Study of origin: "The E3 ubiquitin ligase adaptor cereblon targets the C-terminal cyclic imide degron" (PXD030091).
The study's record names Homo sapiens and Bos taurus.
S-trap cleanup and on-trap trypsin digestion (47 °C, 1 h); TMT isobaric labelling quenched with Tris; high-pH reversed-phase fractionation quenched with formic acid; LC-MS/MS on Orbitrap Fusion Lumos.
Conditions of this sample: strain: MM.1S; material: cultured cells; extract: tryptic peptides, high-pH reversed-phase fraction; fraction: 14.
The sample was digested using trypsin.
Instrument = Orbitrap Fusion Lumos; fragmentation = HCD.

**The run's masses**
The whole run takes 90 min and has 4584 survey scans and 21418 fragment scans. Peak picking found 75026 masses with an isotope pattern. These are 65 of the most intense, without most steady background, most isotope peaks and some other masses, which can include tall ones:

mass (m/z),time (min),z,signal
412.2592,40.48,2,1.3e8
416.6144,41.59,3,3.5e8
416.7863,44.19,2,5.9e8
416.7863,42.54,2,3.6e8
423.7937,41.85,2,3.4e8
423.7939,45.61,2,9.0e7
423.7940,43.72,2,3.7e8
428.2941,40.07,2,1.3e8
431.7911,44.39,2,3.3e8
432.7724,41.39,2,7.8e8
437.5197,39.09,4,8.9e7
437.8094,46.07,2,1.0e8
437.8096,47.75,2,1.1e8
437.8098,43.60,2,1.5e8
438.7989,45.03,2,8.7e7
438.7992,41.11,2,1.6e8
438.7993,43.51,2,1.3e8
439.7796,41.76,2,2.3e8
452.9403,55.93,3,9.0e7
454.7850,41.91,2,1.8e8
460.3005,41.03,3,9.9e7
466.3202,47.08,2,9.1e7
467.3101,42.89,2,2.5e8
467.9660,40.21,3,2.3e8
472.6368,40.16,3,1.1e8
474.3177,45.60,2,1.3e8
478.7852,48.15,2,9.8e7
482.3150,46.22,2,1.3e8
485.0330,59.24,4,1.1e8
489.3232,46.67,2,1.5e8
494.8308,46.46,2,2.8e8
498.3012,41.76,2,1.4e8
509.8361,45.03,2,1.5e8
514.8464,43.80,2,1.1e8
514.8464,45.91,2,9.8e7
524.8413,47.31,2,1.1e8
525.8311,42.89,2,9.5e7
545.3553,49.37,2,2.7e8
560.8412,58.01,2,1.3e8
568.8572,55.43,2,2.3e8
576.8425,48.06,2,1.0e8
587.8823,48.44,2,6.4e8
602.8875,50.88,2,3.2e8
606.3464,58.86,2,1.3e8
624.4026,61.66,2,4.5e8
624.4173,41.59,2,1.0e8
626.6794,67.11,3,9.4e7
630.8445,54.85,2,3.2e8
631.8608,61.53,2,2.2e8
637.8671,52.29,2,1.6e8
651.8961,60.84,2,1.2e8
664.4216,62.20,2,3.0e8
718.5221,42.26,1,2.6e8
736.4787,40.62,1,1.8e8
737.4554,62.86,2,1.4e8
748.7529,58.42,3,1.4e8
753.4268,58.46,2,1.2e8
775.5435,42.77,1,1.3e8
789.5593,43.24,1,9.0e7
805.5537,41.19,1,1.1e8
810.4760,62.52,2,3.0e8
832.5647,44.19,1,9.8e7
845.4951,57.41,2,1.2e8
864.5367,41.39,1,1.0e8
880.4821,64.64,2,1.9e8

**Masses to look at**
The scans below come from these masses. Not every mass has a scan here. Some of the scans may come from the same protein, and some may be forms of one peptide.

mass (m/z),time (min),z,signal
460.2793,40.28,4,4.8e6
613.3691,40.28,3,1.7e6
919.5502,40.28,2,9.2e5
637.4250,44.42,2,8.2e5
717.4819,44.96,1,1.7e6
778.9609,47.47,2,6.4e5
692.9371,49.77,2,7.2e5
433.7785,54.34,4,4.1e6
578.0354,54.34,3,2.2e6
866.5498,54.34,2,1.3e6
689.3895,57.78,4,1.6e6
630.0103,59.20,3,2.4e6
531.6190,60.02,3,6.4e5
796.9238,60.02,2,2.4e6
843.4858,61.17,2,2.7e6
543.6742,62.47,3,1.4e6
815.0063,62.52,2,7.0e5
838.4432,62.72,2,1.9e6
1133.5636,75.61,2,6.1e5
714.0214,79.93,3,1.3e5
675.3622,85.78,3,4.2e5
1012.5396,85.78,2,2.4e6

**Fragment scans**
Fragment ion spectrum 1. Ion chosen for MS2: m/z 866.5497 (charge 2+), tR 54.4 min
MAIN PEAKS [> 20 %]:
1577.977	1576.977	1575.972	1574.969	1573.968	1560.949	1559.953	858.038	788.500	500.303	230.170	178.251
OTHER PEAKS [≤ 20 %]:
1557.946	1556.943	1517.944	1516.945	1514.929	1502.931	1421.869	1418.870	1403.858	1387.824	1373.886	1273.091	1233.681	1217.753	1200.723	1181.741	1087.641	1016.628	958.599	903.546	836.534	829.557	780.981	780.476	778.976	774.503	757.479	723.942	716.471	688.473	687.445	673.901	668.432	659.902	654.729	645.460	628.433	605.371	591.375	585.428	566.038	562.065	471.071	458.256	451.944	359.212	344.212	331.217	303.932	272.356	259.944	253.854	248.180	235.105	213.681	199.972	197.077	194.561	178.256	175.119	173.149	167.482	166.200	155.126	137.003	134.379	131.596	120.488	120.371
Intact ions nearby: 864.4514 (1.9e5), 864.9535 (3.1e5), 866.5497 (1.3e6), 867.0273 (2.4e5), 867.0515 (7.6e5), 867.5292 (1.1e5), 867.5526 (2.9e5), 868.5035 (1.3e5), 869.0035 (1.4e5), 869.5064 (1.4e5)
Peak labels: 175.119 y1 +R; 645.460 y3 +LK(+229.16); 774.503 y4 +E; 903.546 y5 +E; 1016.628 y6 +L; 1373.886 y7 +K(+229.16); 687.445 y7++; 359.212 b1 +(+229.16)-E; 716.471 b2 +K(+229.16); 829.557 b3 +L; 958.599 b4 +E; 1087.641 b5 +E; 1200.723 b6 +L; 628.433 y3-NH3; 757.479 y4-NH3; 500.303 y6-NH3++; 331.217 a1; 688.473 a2; 858.038 p-NH3++; 230.170 intact tag
Proposed peptide: (+229.16)-EK(+229.16)LEELK(+229.16)R
Probability correct: 99%
Other contenders: none in contention
From: Putative RNA-binding protein Luc7-like 2 (LUC7L2, Q9Y383)

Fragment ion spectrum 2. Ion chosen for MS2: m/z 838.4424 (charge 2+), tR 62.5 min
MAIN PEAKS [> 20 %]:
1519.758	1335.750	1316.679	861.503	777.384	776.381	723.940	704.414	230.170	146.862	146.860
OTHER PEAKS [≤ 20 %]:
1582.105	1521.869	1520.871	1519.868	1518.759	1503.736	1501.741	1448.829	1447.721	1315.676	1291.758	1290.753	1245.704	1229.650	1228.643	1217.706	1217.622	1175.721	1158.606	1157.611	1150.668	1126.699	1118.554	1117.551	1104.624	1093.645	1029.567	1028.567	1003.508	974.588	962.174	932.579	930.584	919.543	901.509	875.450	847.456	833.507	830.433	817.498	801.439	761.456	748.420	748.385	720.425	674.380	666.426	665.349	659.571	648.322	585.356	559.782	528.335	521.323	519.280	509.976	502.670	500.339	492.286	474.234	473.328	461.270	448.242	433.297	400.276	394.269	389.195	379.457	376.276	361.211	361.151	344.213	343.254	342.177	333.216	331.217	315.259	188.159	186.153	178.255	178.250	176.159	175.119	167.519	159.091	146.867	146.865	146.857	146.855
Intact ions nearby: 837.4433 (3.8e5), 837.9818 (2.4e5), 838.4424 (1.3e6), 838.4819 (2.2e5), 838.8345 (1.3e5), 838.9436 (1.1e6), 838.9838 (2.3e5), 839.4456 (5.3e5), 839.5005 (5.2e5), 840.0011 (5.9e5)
Peak labels: 175.119 y1 +R; 801.439 y6; 1028.567 y8 +QV; 1157.611 y9 +E; 1228.643 y10 +A; 1315.676 y11 +S; 361.211 b1 +(+229.16)-M; 448.242 b2 +S; 519.280 b3 +A; 648.322 b4 +E; 776.381 b5 +Q; 875.450 b6 +V; 1003.508 b7 +Q; 1117.551 b8 +N; 333.216 a1; 748.385 a5; 847.456 a6; 159.091 imm(W); 230.170 intact tag
Proposed peptide: (+229.16)-MSAEQVQNVWVR
Probability correct: 99%
Other contenders: none in contention
From: Secreted phosphoprotein 24 (SPP2, Q27967, Bos taurus)

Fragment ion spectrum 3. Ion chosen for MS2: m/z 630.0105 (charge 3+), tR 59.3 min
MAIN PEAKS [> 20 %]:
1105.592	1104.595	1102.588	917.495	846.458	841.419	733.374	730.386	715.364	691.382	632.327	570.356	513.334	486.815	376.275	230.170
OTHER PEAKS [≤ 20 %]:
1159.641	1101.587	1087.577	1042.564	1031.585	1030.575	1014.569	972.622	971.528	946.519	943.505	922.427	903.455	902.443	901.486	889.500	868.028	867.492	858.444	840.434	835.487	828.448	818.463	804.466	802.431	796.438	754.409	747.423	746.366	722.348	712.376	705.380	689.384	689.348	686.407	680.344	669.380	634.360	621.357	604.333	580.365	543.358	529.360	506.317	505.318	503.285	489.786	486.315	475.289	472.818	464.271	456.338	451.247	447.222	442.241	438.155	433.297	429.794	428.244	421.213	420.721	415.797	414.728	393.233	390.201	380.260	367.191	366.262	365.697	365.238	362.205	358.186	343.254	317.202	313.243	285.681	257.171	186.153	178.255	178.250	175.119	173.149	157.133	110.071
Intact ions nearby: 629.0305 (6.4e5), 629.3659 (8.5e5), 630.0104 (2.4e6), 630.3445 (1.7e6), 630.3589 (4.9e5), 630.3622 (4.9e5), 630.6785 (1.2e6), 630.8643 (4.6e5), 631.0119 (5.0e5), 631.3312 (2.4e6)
Peak labels: 376.275 y1 +K(+229.16); 513.334 y2 +H; 257.171 y2++; 570.356 y3 +G; 285.681 y3++; 730.386 y4 +C(+57.02); 365.697 y4++; 858.444 y5 +Q; 971.528 y6 +I; 1042.564 y7 +A; 390.201 b1 +(+229.16)-C(+57.02); 503.285 b2 +L; 632.327 b3 +E; 733.374 b4 +T; 846.458 b5 +L; 917.495 b6 +A; 1030.575 b7 +I; 712.376 y4-H2O; 841.419 y5-NH3; 421.213 y5-NH3++; 715.364 b4-H2O; 828.448 b5-H2O; 362.205 a1; 475.289 a2; 604.333 a3; 705.380 a4; 818.463 a5; 889.500 a6; 110.071 imm(H); 230.170 intact tag; 1031.585 b7 isotope
Proposed peptide: (+229.16)-C(+57.02)LETLAIQC(+57.02)GHK(+229.16)
Probability correct: 99%
Other contenders: none in contention
From: Rho GTPase-activating protein 45 (ARHGAP45, Q92619)
Probably mixed in: (+229.16)-SFSEFGK(+229.16) (2+), giving 433.297 y2; 464.271 b2; 580.365 y3; 680.344 b4; 796.438 y5; 943.505 y6

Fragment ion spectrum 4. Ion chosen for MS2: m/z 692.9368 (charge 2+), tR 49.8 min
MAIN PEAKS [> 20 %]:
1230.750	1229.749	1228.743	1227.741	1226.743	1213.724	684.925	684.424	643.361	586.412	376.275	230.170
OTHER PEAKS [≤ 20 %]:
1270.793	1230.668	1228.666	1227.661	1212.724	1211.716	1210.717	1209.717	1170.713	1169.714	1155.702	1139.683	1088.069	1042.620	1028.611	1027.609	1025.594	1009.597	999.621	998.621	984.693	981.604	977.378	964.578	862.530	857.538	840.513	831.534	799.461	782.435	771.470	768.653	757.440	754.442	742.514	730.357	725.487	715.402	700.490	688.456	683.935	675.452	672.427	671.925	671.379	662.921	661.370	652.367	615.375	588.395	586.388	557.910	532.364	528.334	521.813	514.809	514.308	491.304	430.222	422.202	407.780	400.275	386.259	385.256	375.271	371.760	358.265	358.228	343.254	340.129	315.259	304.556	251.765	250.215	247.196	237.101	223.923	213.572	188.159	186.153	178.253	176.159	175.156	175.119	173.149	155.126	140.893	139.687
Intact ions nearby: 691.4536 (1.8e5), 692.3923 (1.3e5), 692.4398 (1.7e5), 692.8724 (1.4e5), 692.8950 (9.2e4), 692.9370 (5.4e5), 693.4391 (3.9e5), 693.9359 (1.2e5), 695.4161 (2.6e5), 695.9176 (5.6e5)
Peak labels: 376.275 y1 +K(+229.16); 586.412 y3 +PI; 742.514 y4 +R; 371.760 y4++; 857.538 y5 +D; 1042.620 y7 +GQ; 521.813 y7++; 343.254 b1 +(+229.16)-L; 400.275 b2 +G; 528.334 b3 +Q; 643.361 b4 +D; 799.461 b5 +R; 1009.597 b7 +PI; 358.265 y1-H2O; 725.487 y4-NH3; 840.513 y5-NH3; 1025.594 y7-NH3; 782.435 b5-NH3; 315.259 a1; 771.470 a5; 981.604 a7; 683.935 p-H2O++; 684.424 p-NH3++; 230.170 intact tag; 684.925 p-NH3++ isotope
Proposed peptide: (+229.16)-LGQDRPIK(+229.16)
Probability correct: 99%
Other contenders: none in contention
From: F-box-like/WD repeat-containing protein TBL1XR1 (TBL1XR1, Q9BZK7)

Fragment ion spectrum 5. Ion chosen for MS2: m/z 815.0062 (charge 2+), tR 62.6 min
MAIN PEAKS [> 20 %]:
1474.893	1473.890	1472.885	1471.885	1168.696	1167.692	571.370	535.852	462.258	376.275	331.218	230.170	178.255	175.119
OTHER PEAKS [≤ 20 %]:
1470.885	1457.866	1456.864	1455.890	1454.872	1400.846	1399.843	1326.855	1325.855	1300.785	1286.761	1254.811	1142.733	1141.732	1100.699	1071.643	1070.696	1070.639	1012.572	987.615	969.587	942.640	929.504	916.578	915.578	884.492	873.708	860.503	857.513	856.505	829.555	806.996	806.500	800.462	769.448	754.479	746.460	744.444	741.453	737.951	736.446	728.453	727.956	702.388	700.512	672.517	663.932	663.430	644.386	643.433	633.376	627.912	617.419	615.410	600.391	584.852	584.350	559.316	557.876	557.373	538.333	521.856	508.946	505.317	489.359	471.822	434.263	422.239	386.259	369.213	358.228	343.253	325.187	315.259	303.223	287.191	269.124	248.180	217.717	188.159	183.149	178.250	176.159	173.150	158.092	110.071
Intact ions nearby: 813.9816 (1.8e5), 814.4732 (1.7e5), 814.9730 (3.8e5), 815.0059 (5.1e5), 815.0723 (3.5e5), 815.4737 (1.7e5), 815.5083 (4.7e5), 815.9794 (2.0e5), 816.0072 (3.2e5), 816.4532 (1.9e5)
Peak labels: 175.119 y1 +R; 559.316 y5; 800.462 y7 +LQ; 929.504 y8 +E; 1286.761 y9 +K(+229.16); 343.253 b1 +(+229.16)-L; 700.512 b2 +K(+229.16); 829.555 b3 +E; 942.640 b4 +L; 1070.696 b5 +Q; 535.852 b5++; 1141.732 b6 +A; 571.370 b6++; 1254.811 b7 +I; 627.912 b7++; 1325.855 b8 +A; 663.430 b8++; 727.956 b9++ +E; 158.092 y1-NH3; 315.259 a1; 672.517 a2; 806.500 p-NH3++; 600.391 K(+229.16)EL internal; 728.453 K(+229.16)ELQ internal; 230.170 intact tag; 663.932 b8++ isotope; 806.996 p-NH3++ isotope; 1142.733 b6 isotope; 1326.855 b8 isotope
Proposed peptide: (+229.16)-LK(+229.16)ELQAIAER
Probability correct: 99%
Other contenders: none in contention
From: Voltage-gated potassium channel subunit beta-2 (KCNAB2, Q13303)

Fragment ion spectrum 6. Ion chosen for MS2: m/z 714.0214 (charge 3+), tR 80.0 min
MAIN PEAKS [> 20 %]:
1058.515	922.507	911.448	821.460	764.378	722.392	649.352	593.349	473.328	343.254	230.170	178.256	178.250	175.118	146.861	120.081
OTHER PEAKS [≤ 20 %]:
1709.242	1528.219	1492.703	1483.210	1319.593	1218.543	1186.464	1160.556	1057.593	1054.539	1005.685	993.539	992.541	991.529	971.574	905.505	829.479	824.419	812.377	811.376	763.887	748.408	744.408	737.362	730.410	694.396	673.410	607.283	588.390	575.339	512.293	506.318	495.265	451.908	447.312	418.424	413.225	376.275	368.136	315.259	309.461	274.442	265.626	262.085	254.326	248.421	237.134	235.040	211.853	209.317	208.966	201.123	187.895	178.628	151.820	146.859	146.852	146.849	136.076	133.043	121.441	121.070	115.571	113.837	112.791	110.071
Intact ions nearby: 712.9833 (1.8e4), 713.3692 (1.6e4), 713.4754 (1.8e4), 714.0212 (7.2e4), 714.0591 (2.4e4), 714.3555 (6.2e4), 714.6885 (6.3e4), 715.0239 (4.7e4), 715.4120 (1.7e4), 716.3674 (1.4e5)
Peak labels: 175.118 y1 +R; 413.225 y3 +TH; 512.293 y4 +V; 649.352 y5 +H; 764.378 y6 +D; 911.448 y7 +F; 1058.515 y8 +F; 1218.543 y9 +C(+57.02); 1319.593 y10 +T; 343.254 b1 +(+229.16)-I; 506.318 b2 +Y; 593.349 b3 +S; 722.392 b4 +E; 821.460 b5 +V; 922.507 b6 +T; 495.265 y4-NH3; 575.339 b3-H2O; 315.259 a1; 694.396 a4; 201.123 VT internal; 237.134 HV internal; 262.085 TC(+57.02) internal; 110.071 imm(H); 120.081 imm(F); 133.043 imm(C(cam)); 136.076 imm(Y); 230.170 intact tag
Proposed peptide: (+229.16)-IYSEVTC(+57.02)FFDHVTHR
Probability correct: 99%
Other contenders: none in contention
From: Alpha-mannosidase 2 (MAN2A1, Q16706)

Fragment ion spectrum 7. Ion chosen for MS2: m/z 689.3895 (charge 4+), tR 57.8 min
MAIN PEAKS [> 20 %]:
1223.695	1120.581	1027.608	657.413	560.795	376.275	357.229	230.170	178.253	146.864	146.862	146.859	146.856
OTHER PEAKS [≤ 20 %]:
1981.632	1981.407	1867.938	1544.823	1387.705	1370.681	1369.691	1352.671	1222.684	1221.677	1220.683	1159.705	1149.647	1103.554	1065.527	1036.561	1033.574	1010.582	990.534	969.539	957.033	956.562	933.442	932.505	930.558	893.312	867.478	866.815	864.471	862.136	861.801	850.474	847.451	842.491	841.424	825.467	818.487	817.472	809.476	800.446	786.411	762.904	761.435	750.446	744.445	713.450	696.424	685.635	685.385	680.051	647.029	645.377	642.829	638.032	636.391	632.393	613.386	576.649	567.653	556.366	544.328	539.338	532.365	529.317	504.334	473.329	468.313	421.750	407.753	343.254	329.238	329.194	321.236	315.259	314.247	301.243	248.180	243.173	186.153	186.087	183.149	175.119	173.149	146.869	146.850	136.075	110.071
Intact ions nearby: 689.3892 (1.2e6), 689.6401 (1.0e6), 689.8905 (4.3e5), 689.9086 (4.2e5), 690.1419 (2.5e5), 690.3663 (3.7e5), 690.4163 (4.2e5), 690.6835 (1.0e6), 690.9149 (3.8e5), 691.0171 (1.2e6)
Peak labels: 376.275 y1 +K(+229.16); 504.334 y2 +Q; 632.393 y3 +Q; 817.472 y5 +QG; 930.558 y6 +I; 1027.608 y7 +P; 957.033 y12++; 329.238 b1 +(+229.16)-V; 243.173 b2++ +R; 713.450 b4 +ID; 357.229 b4++; 842.491 b5 +E; 421.750 b5++; 1120.581 b7 +YD; 560.795 b7++; 1370.681 b9 +YS; 864.471 b10++ +K(+229.16); 576.649 b10+++; 969.539 b12++ +PI; 1033.574 b13++ +Q; 800.446 y5-NH3; 1010.582 y7-NH3; 809.476 y10-NH3++; 468.313 b2-NH3; 696.424 b4-NH3; 825.467 b5-NH3; 1103.554 b7-NH3; 1352.671 b9-H2O; 301.243 a1; 136.075 imm(Y); 230.170 intact tag; 818.487 y5 isotope
Proposed peptide: (+229.16)-VRIDEYDYSK(+229.16)PIQGQQK(+229.16)
Probability correct: 99%
Other contenders: none in contention
From: Succinate dehydrogenase [ubiquinone] flavoprotein subunit, mitochondrial (SDHA, P31040)

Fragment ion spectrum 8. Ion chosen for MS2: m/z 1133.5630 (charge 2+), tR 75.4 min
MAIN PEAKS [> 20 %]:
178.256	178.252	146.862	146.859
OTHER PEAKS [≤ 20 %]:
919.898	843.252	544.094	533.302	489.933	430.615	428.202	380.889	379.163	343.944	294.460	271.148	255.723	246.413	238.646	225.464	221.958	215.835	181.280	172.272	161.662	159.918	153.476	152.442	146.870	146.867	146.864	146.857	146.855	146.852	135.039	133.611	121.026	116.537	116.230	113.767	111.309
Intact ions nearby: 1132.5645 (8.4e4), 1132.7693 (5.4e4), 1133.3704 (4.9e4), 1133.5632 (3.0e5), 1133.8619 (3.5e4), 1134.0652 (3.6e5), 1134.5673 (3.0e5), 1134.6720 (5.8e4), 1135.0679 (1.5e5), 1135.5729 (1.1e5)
Peak labels: nothing assigned
Proposed peptide: unassigned

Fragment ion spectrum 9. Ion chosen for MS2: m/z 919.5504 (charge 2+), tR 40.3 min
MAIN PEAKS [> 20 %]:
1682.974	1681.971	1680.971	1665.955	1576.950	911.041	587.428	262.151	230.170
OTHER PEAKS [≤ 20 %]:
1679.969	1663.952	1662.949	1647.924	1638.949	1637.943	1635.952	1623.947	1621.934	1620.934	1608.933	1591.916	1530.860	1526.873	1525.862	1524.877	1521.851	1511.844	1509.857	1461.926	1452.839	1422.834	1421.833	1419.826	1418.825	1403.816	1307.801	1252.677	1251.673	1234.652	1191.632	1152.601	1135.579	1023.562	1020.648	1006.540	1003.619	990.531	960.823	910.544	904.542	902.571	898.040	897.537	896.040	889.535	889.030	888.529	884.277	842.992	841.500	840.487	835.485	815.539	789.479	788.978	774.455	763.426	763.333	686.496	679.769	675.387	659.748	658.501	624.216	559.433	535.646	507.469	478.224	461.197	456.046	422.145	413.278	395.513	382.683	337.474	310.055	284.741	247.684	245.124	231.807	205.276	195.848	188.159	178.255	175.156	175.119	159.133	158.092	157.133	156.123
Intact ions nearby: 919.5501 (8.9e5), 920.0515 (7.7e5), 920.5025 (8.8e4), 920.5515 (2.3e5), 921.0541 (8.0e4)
Peak labels: 175.119 y1 +R; 262.151 y2 +S; 478.224 y4 +TD; 835.485 y5 +K(+229.16); 1023.562 y7 +ST; 1152.601 y8 +E; 1251.673 y9 +V; 587.428 b1 +(+229.16)-K(+229.16); 686.496 b2 +V; 815.539 b3 +E; 902.571 b4 +S; 1003.619 b5 +T; 1461.926 b7 +K(+229.16)T; 1576.950 b8 +D; 788.978 b8++; 158.092 y1-NH3; 245.124 y2-NH3; 461.197 y4-NH3; 1006.540 y7-NH3; 1135.579 y8-NH3; 1234.652 y9-NH3; 559.433 a1; 658.501 a2; 910.544 p-H2O++; 911.041 p-NH3++; 675.387 ESTK(+229.16) internal; 230.170 intact tag; 789.479 b8++ isotope; 1252.677 y9 isotope
Proposed peptide: (+229.16)-K(+229.16)VESTK(+229.16)TDSR
Probability correct: 99%
Other contenders: none in contention
From: Peptidyl-prolyl cis-trans isomerase B (PPIB, P23284)

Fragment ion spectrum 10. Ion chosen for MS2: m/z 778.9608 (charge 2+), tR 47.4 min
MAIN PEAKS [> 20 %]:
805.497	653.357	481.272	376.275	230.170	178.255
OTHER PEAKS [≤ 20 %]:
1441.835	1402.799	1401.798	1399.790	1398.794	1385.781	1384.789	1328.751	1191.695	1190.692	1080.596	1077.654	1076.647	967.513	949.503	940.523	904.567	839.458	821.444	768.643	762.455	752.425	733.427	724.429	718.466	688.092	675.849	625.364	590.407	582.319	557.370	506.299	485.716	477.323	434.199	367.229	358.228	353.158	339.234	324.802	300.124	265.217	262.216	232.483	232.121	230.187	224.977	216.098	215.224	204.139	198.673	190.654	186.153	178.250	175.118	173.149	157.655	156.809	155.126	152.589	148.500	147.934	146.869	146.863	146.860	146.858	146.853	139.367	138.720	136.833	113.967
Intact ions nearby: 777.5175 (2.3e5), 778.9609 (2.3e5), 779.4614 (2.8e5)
Peak labels: 376.275 y1 +K(+229.16); 477.323 y2 +T; 590.407 y3 +L; 718.466 y4 +Q; 805.497 y5 +S; 904.567 y6 +V; 1076.647 y8 +TA; 1190.692 y9 +N; 367.229 b1 +(+229.16)-H; 481.272 b2 +N; 582.319 b3 +T; 653.357 b4 +A; 752.425 b5 +V; 839.458 b6 +S; 967.513 b7 +Q; 1080.596 b8 +L; 821.444 b6-H2O; 949.503 b7-H2O; 339.234 a1; 625.364 a4; 724.429 a5; 230.170 intact tag; 1077.654 y8 isotope; 1191.695 y9 isotope
Proposed peptide: (+229.16)-HNTAVSQLTK(+229.16)
Probability correct: 99%
Other contenders: none in contention
From: Structural maintenance of chromosomes protein 4 (SMC4, Q9NTJ3)

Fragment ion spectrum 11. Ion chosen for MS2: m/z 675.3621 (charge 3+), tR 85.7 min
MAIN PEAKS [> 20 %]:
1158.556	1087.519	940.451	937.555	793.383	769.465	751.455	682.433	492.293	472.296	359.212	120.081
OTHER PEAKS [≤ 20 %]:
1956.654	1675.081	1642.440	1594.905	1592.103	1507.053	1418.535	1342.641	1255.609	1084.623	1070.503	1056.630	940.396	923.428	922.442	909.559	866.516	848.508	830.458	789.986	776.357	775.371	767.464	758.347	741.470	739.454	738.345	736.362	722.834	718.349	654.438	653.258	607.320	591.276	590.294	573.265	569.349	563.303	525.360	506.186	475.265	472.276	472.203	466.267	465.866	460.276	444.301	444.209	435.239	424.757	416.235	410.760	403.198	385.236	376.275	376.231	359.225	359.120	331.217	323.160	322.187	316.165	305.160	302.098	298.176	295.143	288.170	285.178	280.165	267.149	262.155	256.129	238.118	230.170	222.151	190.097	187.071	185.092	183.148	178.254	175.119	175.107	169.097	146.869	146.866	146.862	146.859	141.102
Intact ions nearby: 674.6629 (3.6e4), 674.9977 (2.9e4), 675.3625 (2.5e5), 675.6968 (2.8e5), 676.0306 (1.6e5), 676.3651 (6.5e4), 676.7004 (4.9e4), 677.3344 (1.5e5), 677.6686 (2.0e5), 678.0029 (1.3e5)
Peak labels: 175.119 y1 +R; 322.187 y2 +F; 492.293 y4 +GI; 607.320 y5 +D; 736.362 y6 +E; 793.383 y7 +G; 940.451 y8 +F; 1087.519 y9 +F; 1158.556 y10 +A; 1255.609 y11 +P; 1342.641 y12 +S; 359.212 b1 +(+229.16)-E; 472.296 b2 +L; 569.349 b3 +P; 682.433 b4 +L; 769.465 b5 +S; 866.516 b6 +P; 937.555 b7 +A; 1084.623 b8 +F; 305.160 y2-NH3; 475.265 y4-NH3; 590.294 y5-NH3; 718.349 y6-H2O; 775.371 y7-H2O; 776.357 y7-NH3; 922.442 y8-H2O; 923.428 y8-NH3; 1070.503 y9-NH3; 751.455 b5-H2O; 848.508 b6-H2O; 331.217 a1; 444.301 a2; 654.438 a4; 741.470 a5; 909.559 a7; 1056.630 a8; 141.102 PA-CO internal; 169.097 PA internal; 185.092 SP internal; 187.071 GE internal; 238.118 SPA-H2O internal; 256.129 SPA internal; 267.149 FF-CO internal; 280.165 PLS-H2O internal; 295.143 FF internal; 298.176 PLS internal; 302.098 GED internal; 316.165 PAF internal; 359.120 GEDG internal; 403.198 SPAF internal; 466.267 PLSPA internal; 120.081 imm(F); 230.170 intact tag
Proposed peptide: (+229.16)-ELPLSPAFFGEDGIFR
Probability correct: 99%
Other contenders: none in contention
From: Pre-B-cell leukemia transcription factor-interacting protein 1 (PBXIP1, Q96AQ6)

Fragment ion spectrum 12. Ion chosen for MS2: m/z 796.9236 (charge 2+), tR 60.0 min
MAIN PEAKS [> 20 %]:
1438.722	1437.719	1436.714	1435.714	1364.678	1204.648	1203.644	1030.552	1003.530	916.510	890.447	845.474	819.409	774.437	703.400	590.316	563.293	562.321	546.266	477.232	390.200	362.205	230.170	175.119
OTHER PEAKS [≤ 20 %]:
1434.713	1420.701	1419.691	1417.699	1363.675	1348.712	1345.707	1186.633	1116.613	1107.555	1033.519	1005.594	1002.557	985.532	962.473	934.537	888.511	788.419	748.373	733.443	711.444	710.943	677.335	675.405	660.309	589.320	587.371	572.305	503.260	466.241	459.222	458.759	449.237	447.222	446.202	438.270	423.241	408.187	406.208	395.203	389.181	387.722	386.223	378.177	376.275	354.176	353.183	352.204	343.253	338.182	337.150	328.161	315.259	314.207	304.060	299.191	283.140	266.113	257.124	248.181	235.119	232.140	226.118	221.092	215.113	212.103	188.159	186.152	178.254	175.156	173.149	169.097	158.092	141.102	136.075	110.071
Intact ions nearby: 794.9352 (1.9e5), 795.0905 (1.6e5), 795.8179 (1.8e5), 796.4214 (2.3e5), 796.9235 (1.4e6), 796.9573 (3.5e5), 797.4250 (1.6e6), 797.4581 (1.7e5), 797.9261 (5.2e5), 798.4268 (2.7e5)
Peak labels: 175.119 y1 +R; 232.140 y2 +G; 395.203 y3 +Y; 466.241 y4 +A; 563.293 y5 +P; 677.335 y6 +N; 748.373 y7 +A; 819.409 y8 +A; 890.447 y9 +A; 1003.530 y10 +L; 1116.613 y11 +I; 1203.644 y12 +S; 390.200 b1 +(+229.16)-C(+57.02); 477.232 b2 +S; 590.316 b3 +I; 703.400 b4 +L; 774.437 b5 +A; 845.474 b6 +A; 916.510 b7 +A; 1030.552 b8 +N; 158.092 y1-NH3; 215.113 y2-NH3; 378.177 y3-NH3; 546.266 y5-NH3; 660.309 y6-NH3; 459.222 b2-H2O; 572.305 b3-H2O; 362.205 a1; 449.237 a2; 562.321 a3; 675.405 a4; 888.511 a7; 1002.557 a8; 141.102 PA-CO internal; 169.097 PA internal; 212.103 NP internal; 221.092 YG internal; 257.124 AAN internal; 283.140 ANP internal; 314.207 SIL internal; 328.161 AAAN internal; 354.176 AANP internal; 389.181 PAYG internal; 446.202 NPAY internal; 136.075 imm(Y); 230.170 intact tag; 1204.648 y12 isotope
Proposed peptide: (+229.16)-C(+57.02)SILAAANPAYGR
Probability correct: 99%
Other contenders: none in contention
From: DNA replication licensing factor MCM7 (MCM7, P33993)

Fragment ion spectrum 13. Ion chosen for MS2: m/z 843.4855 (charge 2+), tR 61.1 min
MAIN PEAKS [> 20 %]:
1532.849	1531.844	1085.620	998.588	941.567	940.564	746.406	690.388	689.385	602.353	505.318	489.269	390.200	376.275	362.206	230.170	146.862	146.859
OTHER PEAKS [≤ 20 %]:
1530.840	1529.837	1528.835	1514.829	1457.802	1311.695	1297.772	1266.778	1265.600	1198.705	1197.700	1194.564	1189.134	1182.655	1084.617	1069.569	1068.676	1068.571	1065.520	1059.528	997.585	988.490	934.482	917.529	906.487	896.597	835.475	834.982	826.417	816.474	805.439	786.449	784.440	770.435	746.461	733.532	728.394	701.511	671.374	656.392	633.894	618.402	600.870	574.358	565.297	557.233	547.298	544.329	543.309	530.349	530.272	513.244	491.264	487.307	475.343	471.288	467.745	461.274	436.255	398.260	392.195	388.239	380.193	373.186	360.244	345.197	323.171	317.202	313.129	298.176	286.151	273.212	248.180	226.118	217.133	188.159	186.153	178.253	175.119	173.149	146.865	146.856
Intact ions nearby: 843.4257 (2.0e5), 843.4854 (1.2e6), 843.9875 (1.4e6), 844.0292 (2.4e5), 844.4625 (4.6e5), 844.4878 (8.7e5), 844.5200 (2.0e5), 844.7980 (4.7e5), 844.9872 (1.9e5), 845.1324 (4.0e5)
Peak labels: 376.275 y1 +K(+229.16); 505.318 y2 +E; 618.402 y3 +L; 746.461 y4 +Q; 940.564 y6 +PP; 997.585 y7 +G; 1084.617 y8 +S; 1197.700 y9 +L; 390.200 b1 +(+229.16)-C(+57.02); 489.269 b2 +V; 602.353 b3 +L; 689.385 b4 +S; 746.406 b5 +G; 1068.571 b8 +PPQ; 487.307 y2-H2O; 671.374 b4-H2O; 728.394 b5-H2O; 362.206 a1; 461.274 a2; 574.358 a3; 323.171 PPQ internal; 380.193 GPPQ internal; 436.255 PPQL internal; 565.297 PPQLE internal; 230.170 intact tag; 1085.620 y8 isotope
Proposed peptide: (+229.16)-C(+57.02)VLSGPPQLEK(+229.16)
Probability correct: 99%
Other contenders: none in contention
From: Zinc phosphodiesterase ELAC protein 2 (ELAC2, Q9BQ52)
Probably mixed in: (+229.16)-SAVGFNEMEAPTTAYK(+229.16)K(+229.16) (3+), giving 388.239 b2; 544.329 b4; 733.532 y2; 805.439 b6; 896.597 y3; 934.482 b7; 1065.520 b8; 1068.676 y5; 1194.564 b9; 1265.600 b10; 1266.778 y7

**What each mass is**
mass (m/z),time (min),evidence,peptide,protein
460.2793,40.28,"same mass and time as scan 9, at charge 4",(+229.16)-K(+229.16)VESTK(+229.16)TDSR,PPIB
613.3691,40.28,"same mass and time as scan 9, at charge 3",(+229.16)-K(+229.16)VESTK(+229.16)TDSR,PPIB
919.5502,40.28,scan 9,(+229.16)-K(+229.16)VESTK(+229.16)TDSR,PPIB
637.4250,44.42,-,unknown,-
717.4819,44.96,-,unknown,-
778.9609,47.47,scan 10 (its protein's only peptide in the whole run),(+229.16)-HNTAVSQLTK(+229.16),SMC4 (rests on one peptide)
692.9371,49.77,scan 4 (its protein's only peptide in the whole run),(+229.16)-LGQDRPIK(+229.16),TBL1XR1 (rests on one peptide)
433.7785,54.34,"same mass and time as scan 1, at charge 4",(+229.16)-EK(+229.16)LEELK(+229.16)R,LUC7L2
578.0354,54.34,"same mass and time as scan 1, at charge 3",(+229.16)-EK(+229.16)LEELK(+229.16)R,LUC7L2
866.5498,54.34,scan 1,(+229.16)-EK(+229.16)LEELK(+229.16)R,LUC7L2
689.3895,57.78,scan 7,(+229.16)-VRIDEYDYSK(+229.16)PIQGQQK(+229.16),SDHA
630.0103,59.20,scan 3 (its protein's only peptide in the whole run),(+229.16)-C(+57.02)LETLAIQC(+57.02)GHK(+229.16),ARHGAP45 (rests on one peptide)
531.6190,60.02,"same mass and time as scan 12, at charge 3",(+229.16)-C(+57.02)SILAAANPAYGR,MCM7
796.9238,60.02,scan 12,(+229.16)-C(+57.02)SILAAANPAYGR,MCM7
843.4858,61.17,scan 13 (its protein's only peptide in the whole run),(+229.16)-C(+57.02)VLSGPPQLEK(+229.16),ELAC2 (rests on one peptide)
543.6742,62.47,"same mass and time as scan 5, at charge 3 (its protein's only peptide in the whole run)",(+229.16)-LK(+229.16)ELQAIAER,KCNAB2 (rests on one peptide)
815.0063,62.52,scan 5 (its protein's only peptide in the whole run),(+229.16)-LK(+229.16)ELQAIAER,KCNAB2 (rests on one peptide)
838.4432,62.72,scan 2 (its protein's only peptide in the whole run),(+229.16)-MSAEQVQNVWVR,SPP2 (rests on one peptide)
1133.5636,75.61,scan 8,unknown,-
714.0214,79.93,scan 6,(+229.16)-IYSEVTC(+57.02)FFDHVTHR,MAN2A1
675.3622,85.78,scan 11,(+229.16)-ELPLSPAFFGEDGIFR,PBXIP1
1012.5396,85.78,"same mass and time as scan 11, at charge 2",(+229.16)-ELPLSPAFFGEDGIFR,PBXIP1